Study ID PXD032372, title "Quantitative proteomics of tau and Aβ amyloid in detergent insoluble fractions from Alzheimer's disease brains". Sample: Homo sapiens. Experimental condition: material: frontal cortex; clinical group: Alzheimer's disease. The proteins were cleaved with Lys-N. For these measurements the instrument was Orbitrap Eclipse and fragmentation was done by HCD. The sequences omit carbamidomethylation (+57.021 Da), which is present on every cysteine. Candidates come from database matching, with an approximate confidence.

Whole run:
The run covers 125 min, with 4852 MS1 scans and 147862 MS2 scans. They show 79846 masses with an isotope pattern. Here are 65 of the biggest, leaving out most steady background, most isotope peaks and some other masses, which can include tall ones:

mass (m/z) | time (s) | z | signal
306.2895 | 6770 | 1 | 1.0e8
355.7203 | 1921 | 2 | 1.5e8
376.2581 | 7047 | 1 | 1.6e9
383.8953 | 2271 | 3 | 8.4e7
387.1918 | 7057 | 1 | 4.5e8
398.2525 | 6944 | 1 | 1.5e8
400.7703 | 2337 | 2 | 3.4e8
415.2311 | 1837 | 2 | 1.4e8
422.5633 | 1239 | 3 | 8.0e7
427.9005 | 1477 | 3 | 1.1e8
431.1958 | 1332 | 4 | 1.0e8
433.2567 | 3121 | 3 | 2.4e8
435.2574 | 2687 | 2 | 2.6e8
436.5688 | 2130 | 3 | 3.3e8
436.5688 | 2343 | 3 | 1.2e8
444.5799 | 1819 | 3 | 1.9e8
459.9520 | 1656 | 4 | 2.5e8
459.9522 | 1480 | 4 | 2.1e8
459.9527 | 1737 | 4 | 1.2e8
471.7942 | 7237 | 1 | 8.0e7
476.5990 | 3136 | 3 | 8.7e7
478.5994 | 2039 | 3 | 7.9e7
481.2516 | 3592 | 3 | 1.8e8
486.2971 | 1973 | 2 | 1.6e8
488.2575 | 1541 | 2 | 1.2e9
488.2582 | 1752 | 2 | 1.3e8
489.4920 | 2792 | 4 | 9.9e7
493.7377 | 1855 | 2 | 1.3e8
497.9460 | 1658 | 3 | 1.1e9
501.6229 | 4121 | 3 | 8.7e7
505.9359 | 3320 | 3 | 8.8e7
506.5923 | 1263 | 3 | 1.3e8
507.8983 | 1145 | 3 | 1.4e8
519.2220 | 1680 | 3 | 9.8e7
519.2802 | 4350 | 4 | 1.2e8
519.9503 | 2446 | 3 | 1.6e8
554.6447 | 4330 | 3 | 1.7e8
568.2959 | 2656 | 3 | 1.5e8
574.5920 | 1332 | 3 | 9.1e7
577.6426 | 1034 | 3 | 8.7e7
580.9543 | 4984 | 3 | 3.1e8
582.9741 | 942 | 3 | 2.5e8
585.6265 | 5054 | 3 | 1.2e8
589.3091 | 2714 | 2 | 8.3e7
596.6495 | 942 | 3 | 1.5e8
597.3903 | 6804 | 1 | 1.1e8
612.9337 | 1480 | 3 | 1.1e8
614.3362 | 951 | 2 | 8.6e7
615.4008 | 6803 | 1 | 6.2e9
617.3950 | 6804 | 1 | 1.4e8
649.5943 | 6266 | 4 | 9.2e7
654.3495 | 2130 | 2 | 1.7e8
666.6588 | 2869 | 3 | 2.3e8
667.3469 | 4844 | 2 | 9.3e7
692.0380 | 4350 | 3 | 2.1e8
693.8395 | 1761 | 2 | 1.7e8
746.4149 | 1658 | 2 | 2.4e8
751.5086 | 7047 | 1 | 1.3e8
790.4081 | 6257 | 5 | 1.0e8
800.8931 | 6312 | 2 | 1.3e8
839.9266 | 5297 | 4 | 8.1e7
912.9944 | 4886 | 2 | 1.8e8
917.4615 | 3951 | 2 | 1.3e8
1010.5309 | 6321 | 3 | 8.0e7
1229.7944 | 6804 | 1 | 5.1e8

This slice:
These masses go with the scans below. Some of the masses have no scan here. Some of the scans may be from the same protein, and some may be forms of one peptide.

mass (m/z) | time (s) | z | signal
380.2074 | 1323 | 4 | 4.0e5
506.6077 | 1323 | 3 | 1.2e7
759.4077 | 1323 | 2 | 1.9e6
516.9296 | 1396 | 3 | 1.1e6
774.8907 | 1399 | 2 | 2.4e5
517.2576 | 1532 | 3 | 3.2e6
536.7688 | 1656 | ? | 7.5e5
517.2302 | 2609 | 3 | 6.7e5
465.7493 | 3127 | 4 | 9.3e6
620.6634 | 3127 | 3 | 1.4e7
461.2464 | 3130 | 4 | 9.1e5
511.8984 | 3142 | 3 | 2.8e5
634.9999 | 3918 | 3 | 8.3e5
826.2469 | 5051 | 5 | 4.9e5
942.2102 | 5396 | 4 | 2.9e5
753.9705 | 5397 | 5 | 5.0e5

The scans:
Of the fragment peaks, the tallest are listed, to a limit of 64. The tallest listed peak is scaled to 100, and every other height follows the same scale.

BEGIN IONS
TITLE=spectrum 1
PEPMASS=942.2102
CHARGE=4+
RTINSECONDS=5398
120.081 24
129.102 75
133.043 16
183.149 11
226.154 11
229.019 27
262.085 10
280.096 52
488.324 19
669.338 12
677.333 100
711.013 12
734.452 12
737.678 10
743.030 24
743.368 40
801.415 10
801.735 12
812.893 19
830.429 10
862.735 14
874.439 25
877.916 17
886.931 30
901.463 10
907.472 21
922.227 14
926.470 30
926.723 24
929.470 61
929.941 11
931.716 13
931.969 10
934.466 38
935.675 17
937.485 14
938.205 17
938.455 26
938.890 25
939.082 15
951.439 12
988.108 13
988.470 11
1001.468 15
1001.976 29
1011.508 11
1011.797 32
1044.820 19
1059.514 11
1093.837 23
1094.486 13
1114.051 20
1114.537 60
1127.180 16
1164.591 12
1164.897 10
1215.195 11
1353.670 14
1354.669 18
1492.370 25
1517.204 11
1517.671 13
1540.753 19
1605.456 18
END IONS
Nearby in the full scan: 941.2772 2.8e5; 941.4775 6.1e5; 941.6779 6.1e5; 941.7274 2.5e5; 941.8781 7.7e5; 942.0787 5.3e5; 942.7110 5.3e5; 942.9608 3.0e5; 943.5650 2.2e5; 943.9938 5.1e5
Putative peptide: KFLVFVANFDENDPKTFEGVDPQTTSMRDVYR, probability 60%
From: Rab GDP dissociation inhibitor alpha (GDI1, P31150), if the peptide is right
Matched peaks: 120.08 (imm F), 488.32 (b(4)), 677.33 (y(11)++), 734.45 (b(6)), 743.03 (y(19)+++), 743.37 (y(19)+++ isotope), 812.89 (y(14)++), 874.44 (b(15)-NH3++), 1001.47 (y(17)++), 1001.98 (y(17)++ isotope), 1114.05 (y(19)++), 1164.59 (b(10)-NH3), 1353.67 (y(11)), 1354.67 (y(11) isotope)

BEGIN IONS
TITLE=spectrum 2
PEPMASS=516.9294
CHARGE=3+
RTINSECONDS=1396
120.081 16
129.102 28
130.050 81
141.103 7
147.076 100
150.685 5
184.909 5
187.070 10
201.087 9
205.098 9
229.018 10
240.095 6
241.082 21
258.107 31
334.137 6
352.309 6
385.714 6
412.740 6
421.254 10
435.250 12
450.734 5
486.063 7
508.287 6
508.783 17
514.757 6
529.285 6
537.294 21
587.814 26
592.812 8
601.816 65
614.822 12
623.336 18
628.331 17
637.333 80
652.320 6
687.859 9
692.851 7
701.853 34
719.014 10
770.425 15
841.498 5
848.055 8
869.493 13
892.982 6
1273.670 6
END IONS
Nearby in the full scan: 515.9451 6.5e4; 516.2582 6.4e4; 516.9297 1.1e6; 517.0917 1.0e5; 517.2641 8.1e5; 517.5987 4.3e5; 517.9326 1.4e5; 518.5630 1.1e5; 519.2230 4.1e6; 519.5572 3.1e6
Putative peptide: KRKQNDVFGEAEQ, probability 99%
From: Rab GDP dissociation inhibitor alpha (GDI1, P31150)
Matched peaks: 120.08 (imm F), 130.05 (y(1)-NH3), 147.08 (y(1)), 187.07 (internal GE), 201.09 (internal EA), 205.10 (internal FG), 258.11 (y(2)-H2O), 334.14 (internal FGE), 385.71 (b(6)++), 435.25 (b(7)++), 508.78 (b(8)++), 537.29 (b(9)++), 592.81 (b(10)-H2O++), 601.82 (b(10)++), 628.33 (b(11)-H2O++), 637.33 (b(11)++), 692.85 (b(12)-H2O++), 701.85 (b(12)++), 770.43 (b(6)), 841.50 (a(7)), 869.49 (b(7)), 1273.67 (b(11))

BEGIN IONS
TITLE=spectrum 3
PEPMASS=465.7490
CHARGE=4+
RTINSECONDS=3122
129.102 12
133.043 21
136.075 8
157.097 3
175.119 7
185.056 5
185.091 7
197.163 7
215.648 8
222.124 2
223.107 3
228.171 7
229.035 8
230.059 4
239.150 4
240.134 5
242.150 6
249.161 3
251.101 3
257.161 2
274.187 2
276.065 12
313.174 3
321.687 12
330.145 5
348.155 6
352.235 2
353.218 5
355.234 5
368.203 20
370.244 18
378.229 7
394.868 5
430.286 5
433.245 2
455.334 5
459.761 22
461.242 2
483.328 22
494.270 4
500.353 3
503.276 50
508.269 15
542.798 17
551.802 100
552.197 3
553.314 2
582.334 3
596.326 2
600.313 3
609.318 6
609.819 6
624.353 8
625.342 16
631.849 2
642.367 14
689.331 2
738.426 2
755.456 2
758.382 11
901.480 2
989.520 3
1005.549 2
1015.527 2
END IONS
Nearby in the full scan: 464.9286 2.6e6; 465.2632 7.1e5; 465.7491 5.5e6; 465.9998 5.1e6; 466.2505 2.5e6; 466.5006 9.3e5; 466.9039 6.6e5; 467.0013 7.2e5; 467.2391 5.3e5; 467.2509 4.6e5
Putative peptide: KQLICDPSYIPDRVR, probability 99%
From: Rab GDP dissociation inhibitor alpha (GDI1, P31150)
Matched peaks: 133.04 (imm C(cam)), 136.08 (imm Y), 157.10 (internal PS-CO), 175.12 (y(1)), 185.09 (internal PS), 215.65 (y(3)++), 223.11 (internal SY-CO), 239.15 (b(2)-H2O), 240.13 (b(2)-NH3), 242.15 (internal QL), 251.10 (internal SY), 257.16 (b(2)), 274.19 (y(2)), 276.07 (internal CD), 313.17 (b(5)-H2O++), 321.69 (y(5)++), 330.15 (internal PSY-H2O), 348.16 (internal PSY), 352.24 (b(3)-H2O), 353.22 (b(3)-NH3), 355.23 (internal QLI), 368.20 (y(9)+++), 370.24 (b(3)), 378.23 (y(6)++), 430.29 (y(3)), 455.33 (a(4)), 459.76 (y(7)++), 461.24 (precursor-H2O++++), 483.33 (b(4)), 494.27 (y(8)-H2O++), 503.28 (y(8)++), 542.80 (y(9)-H2O++), 551.80 (y(9)++), 600.31 (y(10)-H2O++), 609.32 (y(10)++), 609.82 (b(10)++), 624.35 (y(5)-H2O), 625.34 (b(5)-H2O), 642.37 (y(5)), 689.33 (y(11)++), 738.43 (y(6)-NH3), 755.46 (y(6)), 758.38 (b(6)), 901.48 (y(7)-NH3), 1005.55 (y(8))

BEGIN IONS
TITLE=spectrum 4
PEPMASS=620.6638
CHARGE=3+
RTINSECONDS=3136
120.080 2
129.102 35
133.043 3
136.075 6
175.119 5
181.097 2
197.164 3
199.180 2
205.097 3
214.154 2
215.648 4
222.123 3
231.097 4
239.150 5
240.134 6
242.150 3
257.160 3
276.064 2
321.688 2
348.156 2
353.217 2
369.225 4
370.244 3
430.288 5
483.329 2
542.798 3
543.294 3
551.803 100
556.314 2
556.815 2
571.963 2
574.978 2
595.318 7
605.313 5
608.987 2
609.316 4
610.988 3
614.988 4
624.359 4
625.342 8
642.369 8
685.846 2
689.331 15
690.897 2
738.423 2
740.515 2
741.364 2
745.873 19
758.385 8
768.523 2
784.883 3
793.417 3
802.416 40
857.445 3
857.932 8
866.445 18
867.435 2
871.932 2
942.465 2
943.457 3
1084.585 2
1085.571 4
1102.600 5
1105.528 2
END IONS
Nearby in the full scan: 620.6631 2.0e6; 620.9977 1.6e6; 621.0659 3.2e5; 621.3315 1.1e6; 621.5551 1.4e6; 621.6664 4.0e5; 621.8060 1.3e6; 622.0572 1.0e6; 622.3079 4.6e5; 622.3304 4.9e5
Same neutral mass as scan 3, in a different charge state and at about the same time. Recurring here: scan 3's y(1), y(3), y(3)++, y(5), y(5)++, y(9)++, y(10)++ and y(11)++.
Putative peptide: KQLICDPSYIPDRVR, probability 99%
From: Rab GDP dissociation inhibitor alpha (GDI1, P31150)
Matched peaks: 120.08 (b(2)-H2O++), 133.04 (imm C(cam)), 136.08 (imm Y), 175.12 (y(1)), 214.15 (internal QL-CO), 215.65 (y(3)++), 239.15 (b(2)-H2O), 240.13 (b(2)-NH3), 242.15 (internal QL), 257.16 (b(2)), 276.06 (internal CD), 321.69 (y(5)++), 348.16 (internal PSY), 353.22 (b(3)-NH3), 369.23 (y(6)-H2O++), 370.24 (b(3)), 430.29 (y(3)), 483.33 (b(4)), 542.80 (y(9)-H2O++), 543.29 (y(9)-NH3++), 551.80 (y(9)++), 609.32 (y(10)++), 614.99 (precursor-NH3+++), 624.36 (y(5)-H2O), 625.34 (b(5)-H2O), 642.37 (y(5)), 689.33 (y(11)++), 738.42 (y(6)-NH3), 741.36 (b(6)-NH3), 745.87 (y(12)++), 758.39 (b(6)), 793.42 (y(13)-H2O++), 802.42 (y(13)++), 857.45 (y(14)-H2O++), 857.93 (y(14)-NH3++), 866.45 (y(14)++), 942.47 (b(8)), 1084.59 (y(9)-H2O), 1085.57 (y(9)-NH3), 1102.60 (y(9)), 1105.53 (b(9))

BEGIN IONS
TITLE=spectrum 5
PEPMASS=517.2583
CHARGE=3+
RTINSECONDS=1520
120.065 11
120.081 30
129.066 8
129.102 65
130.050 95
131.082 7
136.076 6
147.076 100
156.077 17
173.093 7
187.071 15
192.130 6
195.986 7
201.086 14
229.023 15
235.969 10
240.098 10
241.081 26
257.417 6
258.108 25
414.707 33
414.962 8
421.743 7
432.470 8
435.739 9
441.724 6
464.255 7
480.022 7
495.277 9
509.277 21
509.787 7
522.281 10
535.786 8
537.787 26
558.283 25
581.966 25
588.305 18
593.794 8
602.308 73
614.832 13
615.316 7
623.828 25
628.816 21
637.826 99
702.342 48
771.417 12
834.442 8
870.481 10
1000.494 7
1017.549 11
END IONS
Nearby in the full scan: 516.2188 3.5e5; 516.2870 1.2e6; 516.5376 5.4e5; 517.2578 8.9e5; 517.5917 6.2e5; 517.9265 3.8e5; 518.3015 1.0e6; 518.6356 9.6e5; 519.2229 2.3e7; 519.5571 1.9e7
Relative to scan 2, this peptide measures about 0.99 Da heavier. The peaks in common include that scan's y(1). Shifted by that mass, divided by the ion's charge: scan 2's b(6) to 771.42, b(7) to 870.48, b(7)++ to 435.74, b(8)++ to 509.28, b(9)++ to 537.79.
Putative peptide: KRKQN(deam)DVFGEAEQ, probability 80% / KRKQ(deam)NDVFGEAEQ, probability 20%
Localization is not certain.
From: Rab GDP dissociation inhibitor alpha (GDI1, P31150)
Matched peaks for the first candidate: 120.08 (imm F), 129.07 (y(1)-H2O), 130.05 (y(1)-NH3), 147.08 (y(1)), 173.09 (internal EA-CO), 187.07 (internal GE), 201.09 (internal EA), 258.11 (y(2)-H2O), 435.74 (b(7)++), 509.28 (b(8)++), 537.79 (b(9)++), 593.79 (b(10)-NH3++), 602.31 (b(10)++), 628.82 (b(11)-H2O++), 637.83 (b(11)++), 702.34 (b(12)++), 771.42 (b(6)), 870.48 (b(7)), 1017.55 (b(8))

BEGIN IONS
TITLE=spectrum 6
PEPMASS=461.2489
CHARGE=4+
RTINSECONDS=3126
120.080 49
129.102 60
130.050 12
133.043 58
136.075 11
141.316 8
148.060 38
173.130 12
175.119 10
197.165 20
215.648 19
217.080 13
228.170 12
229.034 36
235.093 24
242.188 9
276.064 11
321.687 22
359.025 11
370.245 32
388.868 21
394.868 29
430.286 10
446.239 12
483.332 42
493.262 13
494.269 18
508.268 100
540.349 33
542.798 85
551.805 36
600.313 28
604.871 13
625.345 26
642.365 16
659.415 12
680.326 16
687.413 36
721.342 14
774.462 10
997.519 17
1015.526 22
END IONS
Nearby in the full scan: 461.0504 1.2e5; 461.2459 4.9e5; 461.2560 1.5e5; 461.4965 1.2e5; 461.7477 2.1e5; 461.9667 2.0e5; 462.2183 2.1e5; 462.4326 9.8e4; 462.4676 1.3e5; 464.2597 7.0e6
Compared with scan 3, this peptide measures about 18.00 Da lighter. Recurring here: that scan's b(3), b(4), y(1), y(3), y(3)++, y(5) and y(5)++. Moved by the same mass, divided by the ion's charge: scan 3's y(8)++ to 494.27, y(9)++ to 542.80, y(10)++ to 600.31, y(11)++ to 680.33.
Putative peptide: KQLICDPS(-h2o)YIPDRVR, probability 85%
From: Rab GDP dissociation inhibitor alpha (GDI1, P31150)
Matched peaks: 120.08 (b(2)-H2O++), 133.04 (imm C(cam)), 136.08 (imm Y), 175.12 (y(1)), 215.65 (y(3)++), 321.69 (y(5)++), 370.25 (b(3)), 430.29 (y(3)), 483.33 (b(4)), 494.27 (y(8)++), 542.80 (y(9)++), 600.31 (y(10)++), 625.35 (b(5)-H2O), 642.37 (y(5)), 680.33 (y(11)++)

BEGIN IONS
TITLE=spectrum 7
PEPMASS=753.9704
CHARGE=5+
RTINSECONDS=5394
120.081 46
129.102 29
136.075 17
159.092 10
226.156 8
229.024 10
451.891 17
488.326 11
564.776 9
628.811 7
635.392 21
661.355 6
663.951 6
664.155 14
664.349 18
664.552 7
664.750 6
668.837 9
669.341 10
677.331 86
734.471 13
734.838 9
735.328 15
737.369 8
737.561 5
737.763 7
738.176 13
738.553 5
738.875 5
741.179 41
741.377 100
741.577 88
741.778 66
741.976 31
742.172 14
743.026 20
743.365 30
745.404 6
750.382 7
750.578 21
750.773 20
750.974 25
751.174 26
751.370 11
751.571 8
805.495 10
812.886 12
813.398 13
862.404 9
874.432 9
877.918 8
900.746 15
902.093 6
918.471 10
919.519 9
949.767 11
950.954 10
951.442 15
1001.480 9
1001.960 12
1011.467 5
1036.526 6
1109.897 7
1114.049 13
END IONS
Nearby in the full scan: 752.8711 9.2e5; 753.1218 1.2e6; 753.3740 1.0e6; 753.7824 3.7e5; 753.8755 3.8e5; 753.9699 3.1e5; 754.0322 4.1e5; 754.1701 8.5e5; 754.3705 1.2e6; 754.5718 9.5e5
Putative peptide: KFLVFVANFDENDPKTFEGVDPQTTSMRDVYR, probability 90%
From: Rab GDP dissociation inhibitor alpha (GDI1, P31150)
Matched peaks: 120.08 (imm F), 136.08 (imm Y), 451.89 (y(11)+++), 488.33 (b(4)), 564.78 (y(9)++), 628.81 (y(10)++), 635.39 (b(5)), 677.33 (y(11)++), 734.47 (b(6)), 734.84 (y(12)++), 743.03 (y(19)+++), 743.37 (y(19)+++ isotope), 750.38 (precursor-H2O^5), 750.58 (precursor-NH3^5), 750.77 (precursor-NH3^5 isotope), 750.97 (precursor-NH3^5 2nd isotope), 751.17 (precursor-NH3^5 3rd isotope), 805.50 (b(7)), 812.89 (y(14)++), 862.40 (y(22)+++), 874.43 (b(15)-NH3++), 900.75 (y(23)+++), 949.77 (y(24)+++), 950.95 (y(16)++), 1001.48 (y(17)++), 1011.47 (y(26)+++), 1114.05 (y(19)++)

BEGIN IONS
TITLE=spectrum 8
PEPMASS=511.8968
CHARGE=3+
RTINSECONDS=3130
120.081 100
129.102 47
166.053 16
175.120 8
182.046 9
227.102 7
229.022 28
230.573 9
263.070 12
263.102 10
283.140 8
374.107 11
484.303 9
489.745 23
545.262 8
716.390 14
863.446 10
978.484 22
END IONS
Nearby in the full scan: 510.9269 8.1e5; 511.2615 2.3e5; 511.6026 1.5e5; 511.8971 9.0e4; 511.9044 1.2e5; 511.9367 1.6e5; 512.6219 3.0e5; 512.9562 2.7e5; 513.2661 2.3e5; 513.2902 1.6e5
Putative peptide: KRMAGTAFDFENM(ox), probability 90%
From: Rab GDP dissociation inhibitor alpha (GDI1, P31150)
Matched peaks: 120.08 (imm F), 166.05 (y(1)), 263.07 (y(2)-NH3), 263.10 (internal FD), 489.75 (b(9)++), 716.39 (b(7)), 978.48 (b(9))

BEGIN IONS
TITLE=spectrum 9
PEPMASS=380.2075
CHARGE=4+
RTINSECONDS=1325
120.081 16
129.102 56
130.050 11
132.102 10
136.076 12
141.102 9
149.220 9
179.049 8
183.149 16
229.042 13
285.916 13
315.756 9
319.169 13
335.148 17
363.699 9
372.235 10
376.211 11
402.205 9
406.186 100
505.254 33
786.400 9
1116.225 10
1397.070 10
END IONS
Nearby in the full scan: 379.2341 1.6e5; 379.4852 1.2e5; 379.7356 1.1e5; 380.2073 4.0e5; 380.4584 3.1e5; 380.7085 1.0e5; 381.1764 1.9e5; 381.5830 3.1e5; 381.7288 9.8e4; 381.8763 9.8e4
Putative peptide: KVVGVKSEGEVARC, probability 90%
From: Rab GDP dissociation inhibitor alpha (GDI1, P31150)
Matched peaks: 179.05 (y(1)), 335.15 (y(2)), 406.19 (y(3)), 505.25 (y(4))

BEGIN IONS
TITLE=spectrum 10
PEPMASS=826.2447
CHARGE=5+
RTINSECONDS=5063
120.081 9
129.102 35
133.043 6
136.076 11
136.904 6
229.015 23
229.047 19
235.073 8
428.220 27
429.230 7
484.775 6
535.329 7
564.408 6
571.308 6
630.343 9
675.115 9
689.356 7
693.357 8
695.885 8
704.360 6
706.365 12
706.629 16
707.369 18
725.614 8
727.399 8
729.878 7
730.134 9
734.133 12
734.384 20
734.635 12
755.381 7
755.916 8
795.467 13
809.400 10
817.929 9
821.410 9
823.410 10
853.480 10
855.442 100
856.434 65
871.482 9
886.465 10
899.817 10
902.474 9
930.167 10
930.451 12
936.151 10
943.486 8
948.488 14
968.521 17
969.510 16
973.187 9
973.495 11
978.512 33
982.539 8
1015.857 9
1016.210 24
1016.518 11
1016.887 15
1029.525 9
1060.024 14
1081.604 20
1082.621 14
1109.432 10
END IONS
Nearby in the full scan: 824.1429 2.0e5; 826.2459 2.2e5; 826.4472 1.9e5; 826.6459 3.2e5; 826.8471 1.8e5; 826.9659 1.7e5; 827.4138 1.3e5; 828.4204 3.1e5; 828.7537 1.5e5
Putative peptide: KAGQVIRIICILSHPIKN(deam)TNDANSCQIIIPQNQVNR, probability 20% / KAGQVIRIICILSHPIKNTN(deam)DANSCQIIIPQNQVNR, probability 15% / KAGQVIRIICILSHPIKNTNDAN(deam)SCQIIIPQNQVNR, probability 15%
Localization is not certain.
From: Rab GDP dissociation inhibitor alpha (GDI1, P31150), if the peptide is right
Matched peaks for the first candidate: 120.08 (b(3)-H2O++), 133.04 (imm C(cam)), 428.22 (y(7)++), 484.78 (y(8)++), 630.34 (y(5)), 795.47 (b(14)++), 853.48 (b(23)+++), 855.44 (y(7)), 968.52 (y(8)), 978.51 (b(26)+++), 1016.21 (b(27)+++), 1081.60 (y(9))

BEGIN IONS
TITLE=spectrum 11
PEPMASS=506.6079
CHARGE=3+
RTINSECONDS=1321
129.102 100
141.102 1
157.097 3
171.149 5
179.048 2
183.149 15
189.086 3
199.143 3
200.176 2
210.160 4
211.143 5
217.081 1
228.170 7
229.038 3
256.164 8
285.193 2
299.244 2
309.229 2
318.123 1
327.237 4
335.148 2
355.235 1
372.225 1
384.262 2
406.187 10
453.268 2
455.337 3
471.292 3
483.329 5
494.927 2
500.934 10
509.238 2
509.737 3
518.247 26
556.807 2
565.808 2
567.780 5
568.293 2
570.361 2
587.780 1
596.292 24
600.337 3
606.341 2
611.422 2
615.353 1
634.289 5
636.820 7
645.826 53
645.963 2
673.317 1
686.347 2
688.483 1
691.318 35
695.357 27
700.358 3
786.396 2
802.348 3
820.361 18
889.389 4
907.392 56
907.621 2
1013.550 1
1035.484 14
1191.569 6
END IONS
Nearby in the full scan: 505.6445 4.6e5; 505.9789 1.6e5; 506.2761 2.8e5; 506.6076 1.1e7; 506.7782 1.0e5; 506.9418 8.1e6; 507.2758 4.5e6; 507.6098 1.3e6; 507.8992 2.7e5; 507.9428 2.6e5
The same neutral mass as scan 9, at another charge and at about the same time. The peaks in common include that scan's y(1), y(2) and y(3).
Putative peptide: KVVGVKSEGEVARC, probability 99%
From: Rab GDP dissociation inhibitor alpha (GDI1, P31150)
Matched peaks: 129.10 (internal VG-CO), 157.10 (internal VG), 171.15 (internal VV-CO), 179.05 (y(1)), 189.09 (internal SE-CO), 199.14 (internal VV), 200.18 (a(2)), 210.16 (b(2)-H2O), 211.14 (b(2)-NH3), 217.08 (internal SE), 228.17 (b(2)), 256.16 (internal VVG), 285.19 (internal GVK), 299.24 (a(3)), 309.23 (b(3)-H2O), 318.12 (y(2)-NH3), 327.24 (b(3)), 335.15 (y(2)), 355.24 (internal VVGV), 372.23 (internal GVKS), 384.26 (b(4)), 406.19 (y(3)), 483.33 (b(5)), 500.93 (precursor-NH3+++), 509.24 (y(9)-H2O++), 509.74 (y(9)-NH3++), 518.25 (y(9)++), 567.78 (y(10)++), 587.78 (y(11)-NH3++), 596.29 (y(11)++), 611.42 (b(6)), 636.82 (y(12)-H2O++), 645.83 (y(12)++), 691.32 (y(6)), 695.36 (y(13)++), 802.35 (y(7)-H2O), 820.36 (y(7)), 889.39 (y(8)-H2O), 907.39 (y(8)), 1035.48 (y(9)), 1191.57 (y(11))

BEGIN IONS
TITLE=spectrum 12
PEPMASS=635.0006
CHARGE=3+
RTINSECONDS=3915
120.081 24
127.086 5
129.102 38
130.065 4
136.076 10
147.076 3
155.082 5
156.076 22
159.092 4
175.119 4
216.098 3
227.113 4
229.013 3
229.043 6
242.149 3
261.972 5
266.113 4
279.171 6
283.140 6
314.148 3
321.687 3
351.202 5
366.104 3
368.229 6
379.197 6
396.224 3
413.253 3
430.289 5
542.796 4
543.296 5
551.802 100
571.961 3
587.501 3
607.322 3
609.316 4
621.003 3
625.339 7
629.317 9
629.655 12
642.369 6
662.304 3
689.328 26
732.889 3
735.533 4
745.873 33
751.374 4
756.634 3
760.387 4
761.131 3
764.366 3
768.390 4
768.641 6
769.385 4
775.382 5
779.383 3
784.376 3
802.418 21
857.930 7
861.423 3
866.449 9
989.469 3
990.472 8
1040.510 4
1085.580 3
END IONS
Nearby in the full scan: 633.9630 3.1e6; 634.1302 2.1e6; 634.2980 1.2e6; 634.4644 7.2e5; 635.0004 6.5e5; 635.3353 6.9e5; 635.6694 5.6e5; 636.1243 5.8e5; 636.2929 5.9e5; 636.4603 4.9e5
Putative peptide: (carb)-KQLICDPSYIPDRVR, probability 45% / K(carb)QLICDPSYIPDRVR, probability 35%
Localization is not certain.
From: Rab GDP dissociation inhibitor alpha (GDI1, P31150)
Matched peaks for the first candidate: 136.08 (imm Y), 175.12 (y(1)), 242.15 (internal QL), 283.14 (b(2)-NH3), 321.69 (y(5)++), 396.22 (b(3)-NH3), 413.25 (b(3)), 430.29 (y(3)), 542.80 (y(9)-H2O++), 543.30 (y(9)-NH3++), 551.80 (y(9)++), 609.32 (y(10)++), 625.34 (y(5)-NH3), 629.32 (precursor-NH3+++), 629.66 (precursor-NH3+++ isotope), 642.37 (y(5)), 689.33 (y(11)++), 745.87 (y(12)++), 784.38 (b(6)-NH3), 802.42 (y(13)++), 857.93 (y(14)-NH3++), 866.45 (y(14)++), 1085.58 (y(9)-NH3)

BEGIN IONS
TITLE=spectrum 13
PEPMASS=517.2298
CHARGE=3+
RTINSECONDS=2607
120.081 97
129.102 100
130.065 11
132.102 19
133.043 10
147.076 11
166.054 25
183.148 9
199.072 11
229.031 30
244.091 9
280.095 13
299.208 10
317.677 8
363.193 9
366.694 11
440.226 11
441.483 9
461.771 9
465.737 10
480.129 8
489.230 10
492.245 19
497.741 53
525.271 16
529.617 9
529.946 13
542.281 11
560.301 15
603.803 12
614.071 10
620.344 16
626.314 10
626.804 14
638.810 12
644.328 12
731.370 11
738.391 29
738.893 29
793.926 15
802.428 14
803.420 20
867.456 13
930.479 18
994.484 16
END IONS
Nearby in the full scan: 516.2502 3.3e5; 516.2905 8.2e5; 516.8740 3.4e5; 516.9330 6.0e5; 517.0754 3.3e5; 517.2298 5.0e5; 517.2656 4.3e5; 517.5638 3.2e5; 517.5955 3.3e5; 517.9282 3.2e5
Compared with scan 8, the neutral mass is about 16.00 Da heavier. Shared peaks include scan 8's y(1). Shifted by that mass, divided by the ion's charge: that scan's b(9) to 994.48, b(9)++ to 497.74.
Putative peptide: KRM(ox)AGTAFDFENM(ox), probability 99%
From: Rab GDP dissociation inhibitor alpha (GDI1, P31150)
Matched peaks: 120.08 (imm F), 166.05 (y(1)), 280.10 (y(2)), 366.69 (b(7)++), 440.23 (b(8)++), 489.23 (b(9)-NH3++), 497.74 (b(9)++), 542.28 (b(5)-H2O), 560.30 (b(5)), 626.80 (b(11)-H2O++), 644.33 (b(6)-NH3), 930.48 (b(9)-CH4SO), 994.48 (b(9))

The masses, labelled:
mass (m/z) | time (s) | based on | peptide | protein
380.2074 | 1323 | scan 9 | KVVGVKSEGEVARC | GDI1
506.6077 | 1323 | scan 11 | KVVGVKSEGEVARC | GDI1
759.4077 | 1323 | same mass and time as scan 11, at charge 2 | KVVGVKSEGEVARC | GDI1
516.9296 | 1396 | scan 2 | KRKQNDVFGEAEQ | GDI1
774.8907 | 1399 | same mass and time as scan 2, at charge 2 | KRKQNDVFGEAEQ | GDI1
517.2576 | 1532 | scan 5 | KRKQN(deam)DVFGEAEQ (site uncertain) | GDI1
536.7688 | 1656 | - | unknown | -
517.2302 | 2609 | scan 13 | KRM(ox)AGTAFDFENM(ox) | GDI1
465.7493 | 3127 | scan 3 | KQLICDPSYIPDRVR | GDI1
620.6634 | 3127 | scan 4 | KQLICDPSYIPDRVR | GDI1
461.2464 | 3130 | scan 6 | KQLICDPS(-h2o)YIPDRVR | GDI1
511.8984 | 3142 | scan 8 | KRMAGTAFDFENM(ox) | GDI1
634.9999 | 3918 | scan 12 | (carb)-KQLICDPSYIPDRVR (site uncertain) | GDI1
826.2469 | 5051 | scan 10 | KAGQVIRIICILSHPIKN(deam)TNDANSCQIIIPQNQVNR (only a guess) | GDI1, if the peptide is right
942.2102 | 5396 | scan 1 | KFLVFVANFDENDPKTFEGVDPQTTSMRDVYR (uncertain) | GDI1, if the peptide is right
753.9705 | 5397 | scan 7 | KFLVFVANFDENDPKTFEGVDPQTTSMRDVYR | GDI1

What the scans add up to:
- Scans 2, 3, 4, 5, 6, 7, 8, 9, 11, 12 and 13: 5 peptides of Rab GDP dissociation inhibitor alpha (GDI1, P31150). These scans cover residues 142-173, 264-292 and 422-447 of its 447 residues. Scans 1 and 10 may belong here too.